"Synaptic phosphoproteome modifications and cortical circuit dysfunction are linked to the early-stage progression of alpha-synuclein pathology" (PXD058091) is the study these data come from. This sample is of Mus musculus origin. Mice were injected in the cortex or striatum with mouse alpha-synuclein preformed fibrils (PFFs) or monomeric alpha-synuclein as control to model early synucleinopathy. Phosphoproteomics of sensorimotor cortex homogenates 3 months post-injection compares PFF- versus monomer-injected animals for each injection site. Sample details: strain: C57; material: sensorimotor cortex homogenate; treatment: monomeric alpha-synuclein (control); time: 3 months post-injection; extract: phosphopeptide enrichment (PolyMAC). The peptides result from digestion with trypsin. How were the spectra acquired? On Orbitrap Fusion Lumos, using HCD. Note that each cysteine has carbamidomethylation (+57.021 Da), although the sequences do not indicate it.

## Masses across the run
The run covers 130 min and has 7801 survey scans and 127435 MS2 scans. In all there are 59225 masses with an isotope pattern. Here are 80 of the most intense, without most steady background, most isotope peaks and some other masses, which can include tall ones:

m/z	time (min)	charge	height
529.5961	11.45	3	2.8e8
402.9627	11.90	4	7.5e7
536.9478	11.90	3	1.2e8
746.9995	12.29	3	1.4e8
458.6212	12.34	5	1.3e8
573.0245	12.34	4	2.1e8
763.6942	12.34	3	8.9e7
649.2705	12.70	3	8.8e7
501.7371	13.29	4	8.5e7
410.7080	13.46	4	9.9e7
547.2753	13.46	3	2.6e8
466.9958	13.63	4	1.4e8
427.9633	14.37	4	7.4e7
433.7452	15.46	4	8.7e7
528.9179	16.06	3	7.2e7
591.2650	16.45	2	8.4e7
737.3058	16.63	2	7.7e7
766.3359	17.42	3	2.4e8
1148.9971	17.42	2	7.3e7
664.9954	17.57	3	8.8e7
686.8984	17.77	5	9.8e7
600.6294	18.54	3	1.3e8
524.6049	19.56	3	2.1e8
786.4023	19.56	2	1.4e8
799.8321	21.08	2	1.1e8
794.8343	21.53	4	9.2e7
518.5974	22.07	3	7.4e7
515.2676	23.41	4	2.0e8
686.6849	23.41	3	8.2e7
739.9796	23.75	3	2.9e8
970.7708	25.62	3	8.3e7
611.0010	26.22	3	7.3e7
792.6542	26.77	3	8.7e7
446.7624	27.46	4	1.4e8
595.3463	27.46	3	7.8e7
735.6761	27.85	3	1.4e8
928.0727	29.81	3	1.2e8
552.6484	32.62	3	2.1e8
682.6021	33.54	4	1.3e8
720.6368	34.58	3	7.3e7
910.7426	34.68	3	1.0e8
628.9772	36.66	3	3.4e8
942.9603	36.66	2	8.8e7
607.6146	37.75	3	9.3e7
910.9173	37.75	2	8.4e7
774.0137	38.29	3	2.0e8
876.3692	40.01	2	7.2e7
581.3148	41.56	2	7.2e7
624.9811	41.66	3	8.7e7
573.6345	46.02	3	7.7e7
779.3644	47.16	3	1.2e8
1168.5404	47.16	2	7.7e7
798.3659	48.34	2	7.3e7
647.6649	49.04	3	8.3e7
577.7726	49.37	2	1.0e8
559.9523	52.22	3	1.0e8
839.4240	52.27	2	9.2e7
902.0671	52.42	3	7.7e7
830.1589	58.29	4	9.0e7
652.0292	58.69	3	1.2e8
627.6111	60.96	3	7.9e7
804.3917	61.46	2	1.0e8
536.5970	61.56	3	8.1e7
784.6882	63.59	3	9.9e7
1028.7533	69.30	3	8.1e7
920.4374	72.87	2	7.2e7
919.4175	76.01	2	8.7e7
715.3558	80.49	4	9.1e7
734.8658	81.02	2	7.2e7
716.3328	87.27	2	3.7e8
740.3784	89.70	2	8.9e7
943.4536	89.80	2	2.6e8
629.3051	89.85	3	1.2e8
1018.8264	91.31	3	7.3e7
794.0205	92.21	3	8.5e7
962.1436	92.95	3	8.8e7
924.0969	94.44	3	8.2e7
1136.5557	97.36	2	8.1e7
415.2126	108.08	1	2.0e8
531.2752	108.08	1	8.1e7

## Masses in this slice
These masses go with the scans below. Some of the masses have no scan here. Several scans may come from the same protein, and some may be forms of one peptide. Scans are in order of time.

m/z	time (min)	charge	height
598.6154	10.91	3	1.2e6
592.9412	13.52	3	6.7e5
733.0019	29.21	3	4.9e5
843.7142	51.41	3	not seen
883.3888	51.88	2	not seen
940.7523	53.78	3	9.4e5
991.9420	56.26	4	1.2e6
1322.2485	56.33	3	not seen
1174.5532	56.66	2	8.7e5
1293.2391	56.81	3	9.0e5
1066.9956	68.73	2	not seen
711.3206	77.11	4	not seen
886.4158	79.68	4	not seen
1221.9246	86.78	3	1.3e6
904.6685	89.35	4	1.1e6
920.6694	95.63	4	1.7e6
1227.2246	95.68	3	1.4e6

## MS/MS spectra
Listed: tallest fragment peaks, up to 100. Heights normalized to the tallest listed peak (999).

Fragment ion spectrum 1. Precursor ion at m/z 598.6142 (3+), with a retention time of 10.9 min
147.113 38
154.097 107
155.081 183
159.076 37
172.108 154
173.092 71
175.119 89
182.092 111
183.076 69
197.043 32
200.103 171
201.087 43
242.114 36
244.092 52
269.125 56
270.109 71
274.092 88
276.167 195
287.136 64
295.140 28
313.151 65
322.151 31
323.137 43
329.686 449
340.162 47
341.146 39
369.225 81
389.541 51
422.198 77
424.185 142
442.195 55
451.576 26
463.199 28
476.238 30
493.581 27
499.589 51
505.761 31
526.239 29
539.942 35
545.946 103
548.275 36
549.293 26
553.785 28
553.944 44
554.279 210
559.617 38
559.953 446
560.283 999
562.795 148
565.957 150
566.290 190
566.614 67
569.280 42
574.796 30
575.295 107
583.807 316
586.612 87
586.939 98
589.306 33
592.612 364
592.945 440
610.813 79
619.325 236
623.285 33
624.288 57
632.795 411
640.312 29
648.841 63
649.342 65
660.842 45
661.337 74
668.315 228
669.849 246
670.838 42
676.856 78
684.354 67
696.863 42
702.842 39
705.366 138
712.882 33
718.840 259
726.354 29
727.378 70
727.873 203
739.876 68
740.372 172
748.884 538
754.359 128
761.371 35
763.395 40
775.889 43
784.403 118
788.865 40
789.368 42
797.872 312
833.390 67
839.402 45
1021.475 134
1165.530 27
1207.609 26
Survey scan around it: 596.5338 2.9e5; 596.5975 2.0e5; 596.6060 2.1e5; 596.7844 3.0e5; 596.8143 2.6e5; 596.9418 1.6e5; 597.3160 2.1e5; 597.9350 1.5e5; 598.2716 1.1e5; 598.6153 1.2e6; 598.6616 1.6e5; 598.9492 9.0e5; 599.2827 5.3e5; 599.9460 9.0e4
Identified fragments: y1 +R 175.119; y2 +T 276.167; y5^2+ +PRE 329.686; y10^2+ 632.795; y11^2+ +A 668.315; y12^2+ +T 718.840; y13^2+ +A 754.359; y14^2+ +S 797.872; y15^2+ +A 833.390; b2 +QA 200.103; b3 +S 287.136; y6-98 727.378; y10-98^2+ 583.807; y10-17^2+ 624.288; y11-98^2+ 619.325; y12-98^2+ 669.849; y13-98^2+ 705.366; y14-98^2+ 748.884; y14-18^2+ 788.865; y14-17^2+ 789.368; y15-98^2+ 784.403; b2-18 182.092; b2-17 183.076; b3-18 269.125; b3-17 270.109; b4-18 340.162; b4-17 341.146; b5-17 442.195; b10-18^2+ 476.238; b15-98^2+ 761.371; a2 172.108; parent-98^3+ 565.957; parent-18^3+ 592.612; parent-17^3+ 592.945; internal PG 155.081; internal AS 159.076; internal AT 173.092; parent-98^3+ 13C 566.290
Rank 1: QASATAPGRES[+79.9663]PRETR
Chance of being right: 99%
Alternatives: none found
Source protein: Protein bassoon (Bsn, O88737)

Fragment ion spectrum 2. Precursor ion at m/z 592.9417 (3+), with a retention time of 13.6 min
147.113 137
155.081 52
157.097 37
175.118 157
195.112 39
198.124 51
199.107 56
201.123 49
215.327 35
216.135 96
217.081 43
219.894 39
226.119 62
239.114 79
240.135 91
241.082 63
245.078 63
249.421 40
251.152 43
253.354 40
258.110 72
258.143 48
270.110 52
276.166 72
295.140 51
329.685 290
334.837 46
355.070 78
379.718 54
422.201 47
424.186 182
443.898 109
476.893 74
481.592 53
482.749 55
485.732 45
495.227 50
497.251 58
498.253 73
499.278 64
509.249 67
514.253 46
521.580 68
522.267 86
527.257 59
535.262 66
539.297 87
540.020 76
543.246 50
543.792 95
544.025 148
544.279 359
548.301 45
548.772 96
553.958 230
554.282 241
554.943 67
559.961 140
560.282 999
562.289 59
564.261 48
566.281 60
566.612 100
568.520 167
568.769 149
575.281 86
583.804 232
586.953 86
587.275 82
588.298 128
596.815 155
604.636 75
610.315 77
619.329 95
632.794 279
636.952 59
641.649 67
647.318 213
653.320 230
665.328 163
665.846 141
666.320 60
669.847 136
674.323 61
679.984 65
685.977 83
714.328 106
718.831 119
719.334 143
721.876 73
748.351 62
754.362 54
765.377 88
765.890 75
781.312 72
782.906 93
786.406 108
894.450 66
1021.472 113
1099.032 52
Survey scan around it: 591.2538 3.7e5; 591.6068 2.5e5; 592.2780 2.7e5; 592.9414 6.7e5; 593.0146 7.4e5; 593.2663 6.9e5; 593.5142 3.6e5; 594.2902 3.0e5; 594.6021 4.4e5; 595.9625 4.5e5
Against scan 1, the neutral mass is about 17.02 Da lighter. Recurring here: scan 1's y1, y2, y5^2+, y10^2+, y12^2+ and y13^2+.
Identified fragments: y1 +R 175.118; y2 +T 276.166; y5^2+ +PRE 329.685; y10^2+ 632.794; y12^2+ +TA 718.831; y13^2+ +A 754.362; b3 +[-17.0265]-QAS 270.110; y4-17 544.279; y10-98^2+ 583.804; y11-98^2+ 619.329; y12-98^2+ 669.847; b5-18 424.186; b6-18 495.227; b11-98 1021.472; a2 155.081; parent-98^3+ 560.282; parent-17^3+ 587.275; internal APG 226.119; y12^2+ 13C 719.334
Rank 1: [-17.0265]-QASATAPGRES[+79.9663]PRETR
Chance of being right: 90%
Alternatives: none found
Source protein: Protein bassoon (Bsn, O88737)

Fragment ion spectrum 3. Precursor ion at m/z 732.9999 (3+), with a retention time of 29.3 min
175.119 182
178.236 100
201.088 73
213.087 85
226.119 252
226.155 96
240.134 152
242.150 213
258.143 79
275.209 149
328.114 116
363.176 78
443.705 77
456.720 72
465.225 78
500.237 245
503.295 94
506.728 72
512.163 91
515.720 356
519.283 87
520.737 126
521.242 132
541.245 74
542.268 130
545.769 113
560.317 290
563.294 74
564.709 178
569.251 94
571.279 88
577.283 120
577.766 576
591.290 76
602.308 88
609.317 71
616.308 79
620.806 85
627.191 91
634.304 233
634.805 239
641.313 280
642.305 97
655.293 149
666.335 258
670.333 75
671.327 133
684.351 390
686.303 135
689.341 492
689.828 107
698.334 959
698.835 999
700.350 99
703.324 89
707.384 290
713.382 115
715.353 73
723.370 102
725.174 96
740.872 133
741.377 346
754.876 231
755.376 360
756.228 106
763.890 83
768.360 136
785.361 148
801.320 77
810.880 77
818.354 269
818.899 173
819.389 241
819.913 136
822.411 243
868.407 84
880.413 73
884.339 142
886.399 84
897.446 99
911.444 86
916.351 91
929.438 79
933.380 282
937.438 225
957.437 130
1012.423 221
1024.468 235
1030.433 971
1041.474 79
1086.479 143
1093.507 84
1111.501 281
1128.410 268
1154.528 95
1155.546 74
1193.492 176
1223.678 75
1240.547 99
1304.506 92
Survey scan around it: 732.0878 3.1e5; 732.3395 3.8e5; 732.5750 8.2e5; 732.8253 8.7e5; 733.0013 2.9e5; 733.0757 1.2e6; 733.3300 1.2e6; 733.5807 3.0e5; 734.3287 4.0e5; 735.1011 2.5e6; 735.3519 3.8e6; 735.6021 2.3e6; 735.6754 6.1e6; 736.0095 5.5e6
Identified fragments: y1 +R 175.119; y4 +SQL 503.295; y5 +G 560.317; y6 +F 707.384; y7 +D 822.411; y8 +D 937.438; y9 +S 1024.468; y10 +S 1111.501; y11 +E 1240.547; b4 542.268; b5 +Q 670.333; b6 +D 785.361; b7 +T 886.399; b7^2+ 443.705; b8 +A 957.437; b9 +E 1086.479; a8 929.438
Rank 1: QREQQDTAESSDDFGSQLR
Chance of being right: 99%
Alternatives: none found
Source protein: Protein bassoon (Bsn, O88737)

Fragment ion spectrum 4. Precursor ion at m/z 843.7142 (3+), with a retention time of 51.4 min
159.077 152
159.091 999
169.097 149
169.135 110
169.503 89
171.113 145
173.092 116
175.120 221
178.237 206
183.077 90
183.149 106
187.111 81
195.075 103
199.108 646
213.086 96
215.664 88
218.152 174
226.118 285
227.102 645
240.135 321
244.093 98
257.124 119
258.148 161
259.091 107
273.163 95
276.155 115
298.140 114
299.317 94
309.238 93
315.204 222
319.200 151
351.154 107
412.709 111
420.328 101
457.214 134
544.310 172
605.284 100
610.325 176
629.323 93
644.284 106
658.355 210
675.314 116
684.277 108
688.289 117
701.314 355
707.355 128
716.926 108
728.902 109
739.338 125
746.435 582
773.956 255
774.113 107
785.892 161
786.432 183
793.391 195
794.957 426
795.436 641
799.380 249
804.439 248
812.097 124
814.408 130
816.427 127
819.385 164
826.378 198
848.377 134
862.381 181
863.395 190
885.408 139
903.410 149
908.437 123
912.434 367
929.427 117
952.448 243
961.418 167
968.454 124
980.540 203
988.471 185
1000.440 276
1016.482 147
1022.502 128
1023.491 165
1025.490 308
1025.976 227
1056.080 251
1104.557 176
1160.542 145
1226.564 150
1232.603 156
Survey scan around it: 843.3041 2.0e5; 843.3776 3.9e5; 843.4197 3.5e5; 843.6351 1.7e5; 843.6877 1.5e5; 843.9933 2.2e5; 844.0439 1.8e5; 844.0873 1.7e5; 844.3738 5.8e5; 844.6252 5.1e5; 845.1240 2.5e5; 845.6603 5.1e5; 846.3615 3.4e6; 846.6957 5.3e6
Identified fragments: -
Rank 1: unassigned

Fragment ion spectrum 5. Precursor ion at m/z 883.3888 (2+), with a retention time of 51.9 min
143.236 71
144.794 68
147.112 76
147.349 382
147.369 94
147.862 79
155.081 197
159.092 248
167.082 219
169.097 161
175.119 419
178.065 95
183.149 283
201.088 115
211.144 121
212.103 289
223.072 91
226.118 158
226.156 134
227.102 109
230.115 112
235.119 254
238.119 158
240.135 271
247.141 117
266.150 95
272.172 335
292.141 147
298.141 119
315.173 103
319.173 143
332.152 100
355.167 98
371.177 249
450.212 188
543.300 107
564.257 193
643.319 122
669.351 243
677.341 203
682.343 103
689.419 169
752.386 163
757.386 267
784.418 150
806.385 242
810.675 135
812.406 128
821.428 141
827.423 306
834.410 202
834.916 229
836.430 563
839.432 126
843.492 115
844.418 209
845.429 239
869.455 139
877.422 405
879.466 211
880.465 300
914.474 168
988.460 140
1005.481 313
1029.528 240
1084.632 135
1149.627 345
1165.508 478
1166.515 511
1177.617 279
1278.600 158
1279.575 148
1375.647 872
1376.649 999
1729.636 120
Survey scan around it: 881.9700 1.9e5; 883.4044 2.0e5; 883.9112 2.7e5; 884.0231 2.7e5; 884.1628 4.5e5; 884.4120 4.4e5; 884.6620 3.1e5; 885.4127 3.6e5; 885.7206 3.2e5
Identified fragments: y1 +R 175.119; y3 +GS 319.173; y4 +M 450.212; y5 +N 564.257; y6 +L 677.341; y7 +E 806.385; y8 +A 877.422; y9 +Q 1005.481; y10 +C 1165.508; y11 +L 1278.600; y12 +P 1375.647; b3 +ASA 230.115; y9-17 988.460; b3-18 212.103; internal CPL 371.177; y10 13C 1166.515; y12 13C 1376.649
Rank 1: ASACPLCQAELNMGSR with an M+1 precursor
Chance of being right: 85%
Alternatives: anything else [15%]
Source protein: Protein bassoon (Bsn, O88737)

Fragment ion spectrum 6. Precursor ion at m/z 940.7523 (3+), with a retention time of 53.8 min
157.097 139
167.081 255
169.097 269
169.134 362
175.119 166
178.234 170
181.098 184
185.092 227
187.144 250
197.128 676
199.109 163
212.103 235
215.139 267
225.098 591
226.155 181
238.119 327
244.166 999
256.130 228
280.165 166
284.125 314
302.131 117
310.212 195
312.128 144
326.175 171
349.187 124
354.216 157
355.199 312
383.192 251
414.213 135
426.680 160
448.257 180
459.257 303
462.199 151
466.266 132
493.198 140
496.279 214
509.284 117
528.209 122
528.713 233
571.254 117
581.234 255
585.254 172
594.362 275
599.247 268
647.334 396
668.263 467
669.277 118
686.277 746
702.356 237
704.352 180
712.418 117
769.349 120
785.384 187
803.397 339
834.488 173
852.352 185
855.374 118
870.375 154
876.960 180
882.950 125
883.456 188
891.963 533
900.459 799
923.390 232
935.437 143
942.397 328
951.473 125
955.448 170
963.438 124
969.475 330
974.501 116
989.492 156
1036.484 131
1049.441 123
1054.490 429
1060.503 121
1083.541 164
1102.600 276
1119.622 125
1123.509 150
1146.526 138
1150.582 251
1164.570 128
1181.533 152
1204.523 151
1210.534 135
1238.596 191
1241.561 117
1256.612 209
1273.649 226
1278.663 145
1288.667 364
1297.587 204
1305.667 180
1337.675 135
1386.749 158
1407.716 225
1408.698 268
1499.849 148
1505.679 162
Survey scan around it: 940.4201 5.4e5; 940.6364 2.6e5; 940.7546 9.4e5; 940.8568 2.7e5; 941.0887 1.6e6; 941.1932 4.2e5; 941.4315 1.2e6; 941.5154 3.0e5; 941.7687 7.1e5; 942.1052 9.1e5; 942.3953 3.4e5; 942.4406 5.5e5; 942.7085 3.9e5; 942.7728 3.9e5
Identified fragments: y2 +PK 244.166; y4 +SQ 459.257; y6 +GW 702.356; y7 +T 803.397; y8 +P 900.459; y13 1505.679; b2 +SH 225.098; b3 +S 312.128; b5 +ES 528.209; b6 +A 599.247; b7 +S 686.277; b9 +PS 870.375; b11 +AL 1054.490; b12^2+ +S 571.254; y2-18 226.155; y3-18 354.216; y3-17 355.199; y7-18 785.384; y9-98 969.475; y9-18 1049.441; y13-98 1407.716; y13-98^2+ 704.352; y23-18^2+ 1181.533; b6-18 581.234; b7-18 668.263; b9-18 852.352; b9-18^2+ 426.680; b10-18 923.390; b10-18^2+ 462.199; b11-18 1036.484; b12-18 1123.509; b13-18 1210.534; b14-18 1297.587; internal ASP-18 238.119; internal ASP 256.130
Rank 1: SHSESASPSALSSSPNNLS[+79.9663]PTGWSQPK
Chance of being right: 99%
Alternatives: none found
Source protein: RAF proto-oncogene serine/threonine-protein kinase (Raf1, Q99N57)

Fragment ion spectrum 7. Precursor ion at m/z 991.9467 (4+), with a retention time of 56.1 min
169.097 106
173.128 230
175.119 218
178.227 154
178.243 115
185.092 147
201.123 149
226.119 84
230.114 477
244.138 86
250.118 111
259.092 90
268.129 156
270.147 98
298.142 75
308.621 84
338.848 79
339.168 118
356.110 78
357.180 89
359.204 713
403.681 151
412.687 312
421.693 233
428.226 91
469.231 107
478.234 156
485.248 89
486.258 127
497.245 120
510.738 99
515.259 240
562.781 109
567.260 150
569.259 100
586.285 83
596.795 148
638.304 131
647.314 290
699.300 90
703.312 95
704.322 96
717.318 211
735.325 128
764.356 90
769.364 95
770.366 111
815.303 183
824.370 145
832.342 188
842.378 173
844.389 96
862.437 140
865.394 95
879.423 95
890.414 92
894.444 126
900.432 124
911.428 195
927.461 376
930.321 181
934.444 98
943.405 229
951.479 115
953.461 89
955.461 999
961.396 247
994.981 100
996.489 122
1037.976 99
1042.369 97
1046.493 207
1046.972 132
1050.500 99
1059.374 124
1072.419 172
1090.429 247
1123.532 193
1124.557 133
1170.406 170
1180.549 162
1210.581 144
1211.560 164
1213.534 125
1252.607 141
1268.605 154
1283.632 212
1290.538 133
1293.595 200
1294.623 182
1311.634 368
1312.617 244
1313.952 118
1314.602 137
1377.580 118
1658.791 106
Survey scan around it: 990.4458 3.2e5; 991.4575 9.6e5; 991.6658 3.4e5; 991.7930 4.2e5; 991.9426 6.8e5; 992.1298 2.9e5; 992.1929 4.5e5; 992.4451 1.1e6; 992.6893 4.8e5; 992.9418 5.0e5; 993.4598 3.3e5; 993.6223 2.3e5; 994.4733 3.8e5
Identified fragments: y1 +R 175.119; y3 +PS 359.204; y7 815.303; y8 +D 930.321; y9 +E 1059.374; b2 +SR 244.138; b5 +GEH 567.260; b8 +SST 842.378; b8^2+ 421.693; b9 +L 955.461; b9^2+ 478.234; b12 +PAS 1210.581; b13 +T 1311.634; b16 +PSY 1658.791; b21^2+ 1046.493; y4-98 428.226; y5-98 515.259; y7-98 717.318; y8-98 832.342; y9-98 961.396; y10-98 1090.429; y10-18 1170.406; y12-98 1290.538; y13-98 1377.580; b8-18 824.370; b8-18^2+ 412.687; b9-18^2+ 469.231; b12-18^2+ 596.795; b13-18^2+ 647.314; b21-17^2+ 1037.976; b24-17^2+ 1180.549; a9 927.461; a13 1283.632; internal PA 169.097; internal SL-28 173.128; internal PS 185.092; internal SL 201.123; internal EE 259.092; internal PAST 357.180; internal PTSLS 486.258
Rank 1: SRGEHSSTLPASTPSYTSGTSPTSLSSLEEDSDSS[+79.9663]PSR
Chance of being right: 85%
Alternatives: anything else [15%]
Source protein: Protein bassoon (Bsn, O88737)

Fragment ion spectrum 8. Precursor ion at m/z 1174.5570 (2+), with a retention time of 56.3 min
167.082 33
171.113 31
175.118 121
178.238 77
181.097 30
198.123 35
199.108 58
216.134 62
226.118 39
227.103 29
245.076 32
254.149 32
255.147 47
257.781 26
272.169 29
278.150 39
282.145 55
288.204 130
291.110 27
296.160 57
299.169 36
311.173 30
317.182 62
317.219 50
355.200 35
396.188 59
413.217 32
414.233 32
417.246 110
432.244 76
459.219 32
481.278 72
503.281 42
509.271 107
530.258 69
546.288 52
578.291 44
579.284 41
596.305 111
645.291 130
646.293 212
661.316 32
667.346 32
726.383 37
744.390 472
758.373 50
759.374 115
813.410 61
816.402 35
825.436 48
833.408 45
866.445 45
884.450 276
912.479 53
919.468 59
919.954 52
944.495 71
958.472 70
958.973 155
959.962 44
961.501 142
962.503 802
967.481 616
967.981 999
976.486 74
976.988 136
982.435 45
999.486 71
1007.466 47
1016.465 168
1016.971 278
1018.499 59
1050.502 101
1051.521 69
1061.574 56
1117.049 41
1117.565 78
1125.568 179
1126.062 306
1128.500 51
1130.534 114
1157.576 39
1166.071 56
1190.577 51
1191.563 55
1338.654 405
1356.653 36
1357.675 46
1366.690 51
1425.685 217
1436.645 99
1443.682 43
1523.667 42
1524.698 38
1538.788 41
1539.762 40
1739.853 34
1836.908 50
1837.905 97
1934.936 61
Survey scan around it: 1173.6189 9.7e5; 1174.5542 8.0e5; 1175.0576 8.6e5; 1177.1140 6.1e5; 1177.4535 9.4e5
Identified fragments: y1 +R 175.118; y2 +L 288.204; y3 +E 417.246; y4 +E 546.288; y6 +PT 744.390; y8 +AS[+79.9663] 982.435; y12 1436.645; y13 +S 1523.667; y18^2+ 1016.465; b2 +SK 216.134; b3 +T 317.182; b4 +P 414.233; b9 912.479; b13 1366.690; y6-18 726.383; y7-98 813.410; y8-98 884.450; y9-98 999.486; y12-98 1338.654; y13-98 1425.685; y14-98 1538.788; y16-98 1739.853; y17-98 1836.908; y18-98^2+ 967.481; y18-18^2+ 1007.466; b2-18 198.123; b2-17 199.108; b3-18 299.169; parent-98^2+ 1125.568; internal TPP-18 278.150; internal PPS 282.145; internal TPP 296.160; internal PPSN 396.188; internal PPSNL 509.271; internal PPSNLS 596.305; y18-98^2+ 13C 967.981; y18^2+ 13C 1016.971; parent-98^2+ 13C 1126.062; y17-98 13C 1837.905
Rank 1: SKTPPSNLSPIEDAS[+79.9663]PTEELR
Chance of being right: 99%
Alternatives: none found
Source protein: Protein bassoon (Bsn, O88737)

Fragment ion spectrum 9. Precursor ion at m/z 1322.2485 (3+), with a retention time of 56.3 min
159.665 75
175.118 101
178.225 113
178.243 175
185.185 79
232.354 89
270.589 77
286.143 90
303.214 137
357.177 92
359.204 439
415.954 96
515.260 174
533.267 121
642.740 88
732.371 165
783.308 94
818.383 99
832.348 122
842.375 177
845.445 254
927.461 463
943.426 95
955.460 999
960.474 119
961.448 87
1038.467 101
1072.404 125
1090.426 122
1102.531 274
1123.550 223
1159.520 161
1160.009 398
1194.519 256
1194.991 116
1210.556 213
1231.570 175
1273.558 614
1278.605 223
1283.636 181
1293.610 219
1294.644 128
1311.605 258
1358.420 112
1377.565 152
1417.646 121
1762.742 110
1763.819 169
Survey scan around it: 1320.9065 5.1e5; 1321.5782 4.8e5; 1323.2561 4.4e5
Identified fragments: y1 +R 175.118; y3 +PS 359.204; b8 842.375; b9 +L 955.460; b11 +PA 1123.550; y5-98 515.260; y8-98 832.348; y10-98 1090.426; y11-17^2+ 642.740; y13-98 1377.565; b13-18 1293.610; a9 927.461; internal PAST 357.177
Rank 1: SRGEHSSTLPASTPSYTSGTSPTSLSSLEEDSDSS[+79.9663]PSR
Chance of being right: 50%
Alternatives: SRGEHSSTLPASTPSYTSGTSPTSLSSLEEDS[+79.9663]DSSPSR [35%]; SRGEHSSTLPASTPSYTSGTSPTSLSSLEEDSDS[+79.9663]SPSR [5%]
Source protein: Protein bassoon (Bsn, O88737)

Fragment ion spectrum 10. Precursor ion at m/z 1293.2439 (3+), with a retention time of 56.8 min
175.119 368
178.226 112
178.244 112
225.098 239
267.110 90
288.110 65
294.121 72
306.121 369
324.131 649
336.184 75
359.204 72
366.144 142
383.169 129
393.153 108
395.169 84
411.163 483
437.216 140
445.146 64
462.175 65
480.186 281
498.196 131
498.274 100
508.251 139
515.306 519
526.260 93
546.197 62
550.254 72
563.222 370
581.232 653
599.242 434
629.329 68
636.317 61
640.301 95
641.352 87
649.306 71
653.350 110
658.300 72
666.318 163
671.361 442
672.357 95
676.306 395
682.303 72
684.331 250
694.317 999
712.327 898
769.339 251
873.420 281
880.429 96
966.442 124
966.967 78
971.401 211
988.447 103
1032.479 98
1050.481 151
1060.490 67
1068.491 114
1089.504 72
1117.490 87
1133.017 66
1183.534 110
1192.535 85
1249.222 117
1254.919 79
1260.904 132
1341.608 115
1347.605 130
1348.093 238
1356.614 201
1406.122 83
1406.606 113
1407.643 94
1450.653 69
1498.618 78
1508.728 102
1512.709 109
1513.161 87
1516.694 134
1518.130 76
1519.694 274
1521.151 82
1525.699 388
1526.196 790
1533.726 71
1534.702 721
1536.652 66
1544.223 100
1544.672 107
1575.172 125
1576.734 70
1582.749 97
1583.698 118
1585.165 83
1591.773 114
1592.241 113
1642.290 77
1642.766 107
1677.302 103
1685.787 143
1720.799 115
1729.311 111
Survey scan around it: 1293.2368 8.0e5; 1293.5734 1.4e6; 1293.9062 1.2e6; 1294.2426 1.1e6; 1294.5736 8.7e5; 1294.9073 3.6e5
Identified fragments: y1 +R 175.119; y4 +PSR 515.306; y5 +S[+79.9663] 682.303; y6 +S 769.339; y8 +SD 971.401; y30^2+ 1583.698; b3 +GEH 324.131; b4 +S 411.163; b5 +S 498.196; b6 +T 599.242; b7 +L 712.327; b11 1068.491; b15 1516.694; y4-17 498.274; y6-98 671.361; y6-98^2+ 336.184; y8-98 873.420; y8-98^2+ 437.216; y9-98 988.447; y10-98 1117.490; y18-98^2+ 966.442; y20-98^2+ 1060.490; y26-98^2+ 1356.614; y28-98^2+ 1450.653; y30-98^2+ 1534.702; y30-17^2+ 1575.172; b3-18 306.121; b4-18 393.153; b5-18 480.186; b6-18 581.232; b7-18 694.317; b11-18 1050.481; a4 383.169; a7 684.331; internal HS 225.098; internal EH 267.110
Rank 1: GEHSSTLPASTPSYTSGTSPTSLSSLEEDSDSS[+79.9663]PSRR
Chance of being right: 85%
Alternatives: anything else [15%]
Source protein: Protein bassoon (Bsn, O88737)

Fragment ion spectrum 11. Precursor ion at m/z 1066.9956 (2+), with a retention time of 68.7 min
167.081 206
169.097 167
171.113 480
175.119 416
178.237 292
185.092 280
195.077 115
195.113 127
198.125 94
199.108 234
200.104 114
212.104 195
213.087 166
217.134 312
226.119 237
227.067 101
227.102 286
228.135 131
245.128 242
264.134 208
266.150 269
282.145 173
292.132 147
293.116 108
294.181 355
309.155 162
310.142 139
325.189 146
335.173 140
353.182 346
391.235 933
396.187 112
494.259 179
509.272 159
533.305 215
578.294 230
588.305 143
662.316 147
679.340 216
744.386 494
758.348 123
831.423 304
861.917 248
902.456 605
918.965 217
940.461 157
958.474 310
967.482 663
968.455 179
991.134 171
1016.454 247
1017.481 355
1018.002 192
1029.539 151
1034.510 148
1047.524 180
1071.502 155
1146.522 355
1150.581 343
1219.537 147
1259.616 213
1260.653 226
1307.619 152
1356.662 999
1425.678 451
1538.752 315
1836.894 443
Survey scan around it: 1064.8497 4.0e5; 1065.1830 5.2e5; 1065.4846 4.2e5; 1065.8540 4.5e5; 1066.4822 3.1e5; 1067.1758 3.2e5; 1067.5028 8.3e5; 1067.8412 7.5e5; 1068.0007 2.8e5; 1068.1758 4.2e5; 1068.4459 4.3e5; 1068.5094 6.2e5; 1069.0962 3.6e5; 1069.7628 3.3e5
Relative to scan 8, the neutral mass is about 215.12 Da lighter. Recurring here: that scan's y1, y6 and y18^2+. Shifted by that mass: scan 8's b4 to 199.108 (b2 here).
Identified fragments: y1 +R 175.119; y6 744.386; y7 +S 831.423; y8 +A 902.456; y9 +D 1017.481; y10 +E 1146.522; y11 +I 1259.616; y12 +P 1356.662; y18^2+ 1016.454; b2 +TP 199.108; y13-98 1425.678; y14-98 1538.752; y17-98 1836.894; y17-98^2+ 918.965; y18-98^2+ 967.482; b7-98 679.340; a2 171.113; parent-98^2+ 1018.002; internal PS-18 167.081; internal PS 185.092; internal PP 195.113; internal NL 228.135; internal PPS-18 264.134; internal PPS 282.145; internal PPSN 396.187; internal PPSNL 509.272
Rank 1: TPPSNLS[+79.9663]PIEDASPTEELR
Chance of being right: 99%
Alternatives: none found
Source protein: Protein bassoon (Bsn, O88737) (or a close relative)

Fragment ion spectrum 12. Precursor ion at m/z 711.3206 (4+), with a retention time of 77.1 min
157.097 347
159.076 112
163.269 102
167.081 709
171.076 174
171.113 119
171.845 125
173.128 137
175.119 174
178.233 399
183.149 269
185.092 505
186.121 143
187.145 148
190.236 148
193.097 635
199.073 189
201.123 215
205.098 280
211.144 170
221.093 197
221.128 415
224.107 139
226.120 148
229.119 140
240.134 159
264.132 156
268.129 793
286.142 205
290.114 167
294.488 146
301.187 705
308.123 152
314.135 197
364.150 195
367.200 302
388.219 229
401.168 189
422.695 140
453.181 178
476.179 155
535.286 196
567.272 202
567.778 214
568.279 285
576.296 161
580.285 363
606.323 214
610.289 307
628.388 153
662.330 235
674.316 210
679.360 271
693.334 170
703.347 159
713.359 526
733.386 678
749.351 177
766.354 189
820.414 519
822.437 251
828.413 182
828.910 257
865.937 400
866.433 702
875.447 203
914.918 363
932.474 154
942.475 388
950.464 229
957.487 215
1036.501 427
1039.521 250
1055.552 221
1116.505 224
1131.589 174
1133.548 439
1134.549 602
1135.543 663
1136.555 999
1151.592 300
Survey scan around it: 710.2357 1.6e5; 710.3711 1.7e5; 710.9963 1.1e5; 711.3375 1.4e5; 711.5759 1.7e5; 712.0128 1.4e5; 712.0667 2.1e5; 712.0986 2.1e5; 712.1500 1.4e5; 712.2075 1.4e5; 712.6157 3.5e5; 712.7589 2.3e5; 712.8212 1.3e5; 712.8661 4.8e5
Identified fragments: y3 +PGK 301.187; y4 +S 388.219; y5 +F 535.286; y7 +PT 733.386; y7^2+ 367.200; y8 +S 820.414; y10 +SE 1036.501; y11 +P 1133.548; y11^2+ 567.272; b2 +GY 221.093; b3 +S 308.123; y11-17 1116.505; b3-18 290.114; b4-18 453.181; a2 193.097; internal PST-18 268.129; internal PST 286.142; internal PSE 314.135; internal PSES 401.168; y11^2+ 13C 567.778; y11^2+ 13C2 568.279; y11 13C 1134.549; y11 13C2 1135.543
Rank 1: GYSYFTGSS[+79.9663]PPLSPSTPSESPTFSPGK
Chance of being right: 35%
Alternatives: GYSYFTGSSPPLS[+79.9663]PSTPSESPTFSPGK [20%]; GYSYFTGS[+79.9663]SPPLSPSTPSESPTFSPGK [10%]; GYSYFT[+79.9663]GSSPPLSPSTPSESPTFSPGK [5%]; anything else [30%]
Source protein: Protein bassoon (Bsn, O88737), if the peptide is right

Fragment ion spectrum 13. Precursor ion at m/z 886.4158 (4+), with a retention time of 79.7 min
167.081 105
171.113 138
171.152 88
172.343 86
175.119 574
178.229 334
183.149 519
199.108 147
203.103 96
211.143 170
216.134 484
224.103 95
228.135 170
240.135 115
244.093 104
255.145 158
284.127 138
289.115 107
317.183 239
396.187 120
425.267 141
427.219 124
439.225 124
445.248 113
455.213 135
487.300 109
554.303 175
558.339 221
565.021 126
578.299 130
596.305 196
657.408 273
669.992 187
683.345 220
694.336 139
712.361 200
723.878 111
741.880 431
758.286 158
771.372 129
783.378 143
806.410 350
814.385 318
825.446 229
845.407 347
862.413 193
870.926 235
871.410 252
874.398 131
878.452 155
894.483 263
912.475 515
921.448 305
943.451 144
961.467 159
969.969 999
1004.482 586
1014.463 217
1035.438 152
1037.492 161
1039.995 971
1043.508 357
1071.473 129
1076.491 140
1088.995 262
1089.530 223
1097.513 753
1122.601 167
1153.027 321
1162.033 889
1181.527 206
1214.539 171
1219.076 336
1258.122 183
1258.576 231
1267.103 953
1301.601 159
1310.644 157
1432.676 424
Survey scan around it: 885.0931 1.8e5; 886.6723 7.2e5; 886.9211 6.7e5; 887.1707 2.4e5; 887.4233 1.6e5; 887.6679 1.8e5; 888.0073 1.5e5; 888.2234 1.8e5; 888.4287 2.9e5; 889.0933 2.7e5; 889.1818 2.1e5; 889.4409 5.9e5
Compared with scan 8, this peptide measures about 1194.53 Da heavier. The peaks in common include scan 8's b2, b3, b9 and y1.
Identified fragments: y1 +R 175.119; y3 +LH 425.267; y4 +E 554.303; y5 +E 683.345; y6 +M 814.385; y8 +AE 1014.463; y12^2+ 741.880; y13^2+ +E 806.410; y14^2+ +E 870.926; y15^2+ +T 921.448; y16^2+ +P 969.969; y18^2+ +AS[+79.9663] 1088.995; b2 +SK 216.134; b3 +T 317.183; b7 712.361; b8 +L 825.446; b9 +S 912.475; b11 +PI 1122.601; y14-17^2+ 862.413; y16-17^2+ 961.467; y17-98^2+ 1004.482; y18-98^2+ 1039.995; y19-98^2+ 1097.513; y20-98^2+ 1162.033; y21-18^2+ 1258.576; y22-98^2+ 1267.103; b2-17 199.108; b9-18 894.483; internal PI-28 183.149; internal PI 211.143; internal NL 228.135; internal PPSN 396.187; internal SPIE 427.219; internal PIED 455.213; internal PPSNLS 596.305
Rank 1: SKTPPSNLSPIEDAS[+79.9663]PTEELRQAAEMEELHR
Chance of being right: 99%
Alternatives: none found
Source protein: Protein bassoon (Bsn, O88737)

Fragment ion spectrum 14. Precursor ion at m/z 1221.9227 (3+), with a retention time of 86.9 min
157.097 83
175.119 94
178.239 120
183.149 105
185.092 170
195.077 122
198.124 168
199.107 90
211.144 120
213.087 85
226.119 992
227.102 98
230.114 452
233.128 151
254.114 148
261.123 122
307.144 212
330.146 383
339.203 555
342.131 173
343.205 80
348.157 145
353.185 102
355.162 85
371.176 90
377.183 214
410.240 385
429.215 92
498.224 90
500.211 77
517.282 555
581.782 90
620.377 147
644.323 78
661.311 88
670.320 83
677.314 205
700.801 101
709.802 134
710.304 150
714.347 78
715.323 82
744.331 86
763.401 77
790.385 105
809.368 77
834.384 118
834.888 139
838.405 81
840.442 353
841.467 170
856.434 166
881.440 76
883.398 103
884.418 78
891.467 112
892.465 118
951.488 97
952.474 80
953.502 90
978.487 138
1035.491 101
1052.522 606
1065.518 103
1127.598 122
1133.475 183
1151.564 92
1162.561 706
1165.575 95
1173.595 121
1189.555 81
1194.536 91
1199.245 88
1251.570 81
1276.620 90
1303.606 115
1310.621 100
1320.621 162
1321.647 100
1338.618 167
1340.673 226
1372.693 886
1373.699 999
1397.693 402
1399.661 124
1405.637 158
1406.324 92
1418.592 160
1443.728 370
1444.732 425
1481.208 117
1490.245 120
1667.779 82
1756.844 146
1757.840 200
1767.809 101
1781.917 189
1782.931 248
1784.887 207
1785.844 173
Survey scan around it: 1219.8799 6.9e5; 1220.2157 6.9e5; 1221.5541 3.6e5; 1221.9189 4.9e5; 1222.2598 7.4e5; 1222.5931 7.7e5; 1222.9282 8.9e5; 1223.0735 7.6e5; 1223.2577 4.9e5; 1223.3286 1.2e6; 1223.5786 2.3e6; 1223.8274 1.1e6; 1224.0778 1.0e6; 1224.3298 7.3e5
Identified fragments: y2 +CK 307.144; y4 +PI 517.282; y5 +C 677.314; y6 +L 790.385; y8 +ST 978.487; y9 +S 1065.518; y10 +P 1162.561; y10^2+ 581.782; y12 +PL 1372.693; y13 +A 1443.728; y16 +PQI 1781.917; y16^2+ 891.467; b2 +SP 185.092; b3-18 254.114; b4-18 353.185; b11-18 1133.475; b14-98 1338.618; b14-18 1418.592; b14-18^2+ 709.802; b14-17^2+ 710.304; a2 157.097; internal SPY-18 330.146; internal PQI 339.203; internal SPY 348.157; internal LCP 371.176; internal PQIA 410.240; internal PQIAPL 620.377; y12 13C 1373.699; y13 13C 1444.732; y16 13C 1782.931
Rank 1: SPSVS[+79.9663]PDRGSTPTSPYSVPQIAPLPSSTLCPICK
Chance of being right: 50%
Alternatives: SPS[+79.9663]VSPDRGSTPTSPYSVPQIAPLPSSTLCPICK [10%]; SPSVSPDRGST[+79.9663]PTSPYSVPQIAPLPSSTLCPICK [10%]; S[+79.9663]PSVSPDRGSTPTSPYSVPQIAPLPSSTLCPICK [5%]; anything else [25%]
Source protein: Protein bassoon (Bsn, O88737), if the peptide is right

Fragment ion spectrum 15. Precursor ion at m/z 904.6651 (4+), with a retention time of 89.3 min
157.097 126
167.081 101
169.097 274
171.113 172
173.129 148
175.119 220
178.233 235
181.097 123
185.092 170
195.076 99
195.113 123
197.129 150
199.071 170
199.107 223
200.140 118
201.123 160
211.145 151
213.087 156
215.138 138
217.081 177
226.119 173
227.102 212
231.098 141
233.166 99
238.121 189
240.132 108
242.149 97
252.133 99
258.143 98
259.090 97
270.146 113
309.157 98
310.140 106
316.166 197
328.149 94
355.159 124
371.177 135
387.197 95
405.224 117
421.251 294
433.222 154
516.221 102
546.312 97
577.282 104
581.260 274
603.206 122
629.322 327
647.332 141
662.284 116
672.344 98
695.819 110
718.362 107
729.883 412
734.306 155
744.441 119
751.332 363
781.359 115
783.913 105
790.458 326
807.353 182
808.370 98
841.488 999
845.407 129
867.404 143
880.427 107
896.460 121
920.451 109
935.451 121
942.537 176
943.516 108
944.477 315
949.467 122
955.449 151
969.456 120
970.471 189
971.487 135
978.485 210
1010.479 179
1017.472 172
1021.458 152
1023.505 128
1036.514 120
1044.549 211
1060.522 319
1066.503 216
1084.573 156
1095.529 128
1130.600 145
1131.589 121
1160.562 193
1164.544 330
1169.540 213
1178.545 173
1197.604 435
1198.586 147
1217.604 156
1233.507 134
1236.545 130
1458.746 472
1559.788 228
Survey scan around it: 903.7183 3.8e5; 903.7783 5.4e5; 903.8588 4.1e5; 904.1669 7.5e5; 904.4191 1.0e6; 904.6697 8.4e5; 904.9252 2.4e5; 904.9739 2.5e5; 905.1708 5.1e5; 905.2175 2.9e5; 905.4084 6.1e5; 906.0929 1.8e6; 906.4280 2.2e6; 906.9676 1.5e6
Identified fragments: y7 744.441; y8 +P 841.488; y8^2+ 421.251; y9 +T 942.537; y11 +ST 1130.600; y15 1458.746; y15^2+ 729.883; y16 +T 1559.788; b7 751.332; b10 +PAF 1066.503; y13-17^2+ 629.322; y14-18^2+ 672.344; y19-17^2+ 935.451; y20-98^2+ 978.485; b7-17 734.306; internal PTE-18 310.140; internal PAF 316.166; internal PTE 328.149
Rank 1: SGSEYNLPAFMSLYS[+79.9663]PTETPSGSSTTPSSGRPLK with an M+2 precursor
Chance of being right: 65%
Alternatives: SGSEYNLPAFMSLYSPT[+79.9663]ETPSGSSTTPSSGRPLK with an M+2 precursor [10%]; SGSEYNLPAFMSLY[+79.9663]SPTETPSGSSTTPSSGRPLK with an M+2 precursor [5%]; anything else [20%]
Source protein: Protein bassoon (Bsn, O88737), if the peptide is right

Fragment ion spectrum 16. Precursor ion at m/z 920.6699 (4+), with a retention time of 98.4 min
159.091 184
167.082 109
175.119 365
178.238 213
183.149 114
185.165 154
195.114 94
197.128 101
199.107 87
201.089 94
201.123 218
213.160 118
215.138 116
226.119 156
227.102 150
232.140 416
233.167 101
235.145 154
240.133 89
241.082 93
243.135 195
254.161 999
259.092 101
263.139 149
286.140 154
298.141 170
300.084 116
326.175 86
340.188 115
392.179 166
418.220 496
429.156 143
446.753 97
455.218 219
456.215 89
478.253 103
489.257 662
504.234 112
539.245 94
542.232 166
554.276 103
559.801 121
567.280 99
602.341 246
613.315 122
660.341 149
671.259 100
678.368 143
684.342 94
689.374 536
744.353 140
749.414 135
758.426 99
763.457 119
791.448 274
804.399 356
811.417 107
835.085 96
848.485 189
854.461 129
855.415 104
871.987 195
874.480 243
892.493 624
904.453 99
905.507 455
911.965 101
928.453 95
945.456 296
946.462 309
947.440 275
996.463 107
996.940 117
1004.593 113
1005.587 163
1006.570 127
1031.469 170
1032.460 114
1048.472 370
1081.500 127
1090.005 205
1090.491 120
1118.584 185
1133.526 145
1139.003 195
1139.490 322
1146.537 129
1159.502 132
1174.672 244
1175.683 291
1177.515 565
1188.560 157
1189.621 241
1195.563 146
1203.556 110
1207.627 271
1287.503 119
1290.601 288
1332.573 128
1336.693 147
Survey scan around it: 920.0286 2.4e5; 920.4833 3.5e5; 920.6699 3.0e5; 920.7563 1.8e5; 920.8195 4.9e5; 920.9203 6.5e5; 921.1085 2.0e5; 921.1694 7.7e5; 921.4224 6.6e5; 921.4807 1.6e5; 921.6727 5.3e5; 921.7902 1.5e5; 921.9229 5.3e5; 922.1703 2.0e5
Identified fragments: y1 +R 175.119; y2 +G 232.140; y3 +W 418.220; y4 +A 489.257; y5 +L 602.341; y6 +S 689.374; y7 +D 804.399; y9 +ED 1048.472; y10 +E 1177.515; y11 +L 1290.601; y18^2+ 1031.469; b2 +RP 254.161; b4 +HS 478.253; b6 +LS 678.368; b7 +I 791.448; b8 +T 892.493; b8^2+ 446.753; b10 +PE 1118.584; b10^2+ 559.801; b11 +A 1189.621; b12 +F 1336.693; y10-18 1159.502; b8-18 874.480; b12-17^2+ 660.341; b17-98^2+ 947.440; b20-98^2+ 1090.005; b21-98^2+ 1146.537; a7 763.457; internal IT-18 197.128; internal TP 199.107; internal EA 201.089; internal SL 201.123; internal IT 215.138; internal PE 227.102; internal EE-18 241.082; internal EL 243.135; internal EE 259.092; internal LGD 286.140; internal PEA 298.141; immonium W 159.091
Rank 1: RPHSLSITPEAFDS[+79.9663]DEELGDILEEDDSLAWGR
Chance of being right: 99%
Alternatives: none found
Source protein: Protein bassoon (Bsn, O88737)

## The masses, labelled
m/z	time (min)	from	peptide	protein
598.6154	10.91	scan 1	QASATAPGRES[+79.9663]PRETR	Bsn
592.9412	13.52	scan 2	[-17.0265]-QASATAPGRES[+79.9663]PRETR	Bsn
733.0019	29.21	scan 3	QREQQDTAESSDDFGSQLR	Bsn
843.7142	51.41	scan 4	no label	-
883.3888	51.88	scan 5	ASACPLCQAELNMGSR with an M+1 precursor	Bsn
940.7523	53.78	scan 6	SHSESASPSALSSSPNNLS[+79.9663]PTGWSQPK	Raf1
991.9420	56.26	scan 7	SRGEHSSTLPASTPSYTSGTSPTSLSSLEEDSDSS[+79.9663]PSR	Bsn
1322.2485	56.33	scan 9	SRGEHSSTLPASTPSYTSGTSPTSLSSLEEDSDSS[+79.9663]PSR (site uncertain)	Bsn
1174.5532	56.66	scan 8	SKTPPSNLSPIEDAS[+79.9663]PTEELR	Bsn
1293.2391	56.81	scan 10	GEHSSTLPASTPSYTSGTSPTSLSSLEEDSDSS[+79.9663]PSRR	Bsn
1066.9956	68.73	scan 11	TPPSNLS[+79.9663]PIEDASPTEELR	Bsn (or a close relative)
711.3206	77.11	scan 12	GYSYFTGSS[+79.9663]PPLSPSTPSESPTFSPGK (only a guess)	Bsn, if the peptide is right
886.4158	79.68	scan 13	SKTPPSNLSPIEDAS[+79.9663]PTEELRQAAEMEELHR	Bsn
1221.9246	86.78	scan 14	SPSVS[+79.9663]PDRGSTPTSPYSVPQIAPLPSSTLCPICK (uncertain)	Bsn, if the peptide is right
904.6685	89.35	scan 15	SGSEYNLPAFMSLYS[+79.9663]PTETPSGSSTTPSSGRPLK with an M+2 precursor (uncertain)	Bsn, if the peptide is right
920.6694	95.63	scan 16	RPHSLSITPEAFDS[+79.9663]DEELGDILEEDDSLAWGR	Bsn
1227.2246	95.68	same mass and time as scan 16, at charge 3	RPHSLSITPEAFDS[+79.9663]DEELGDILEEDDSLAWGR	Bsn

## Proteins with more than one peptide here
- Scans 1, 2, 3, 5, 7, 8, 9, 10, 11, 13 and 16: 9 peptides of Protein bassoon (Bsn, O88737). These scans cover residues 95-110, 461-476, 776-826, 985-1023 and 1100-1130 of its 3942 residues. 1 of the peptides could also come from a close relative. Scans 12, 14 and 15 may belong here too.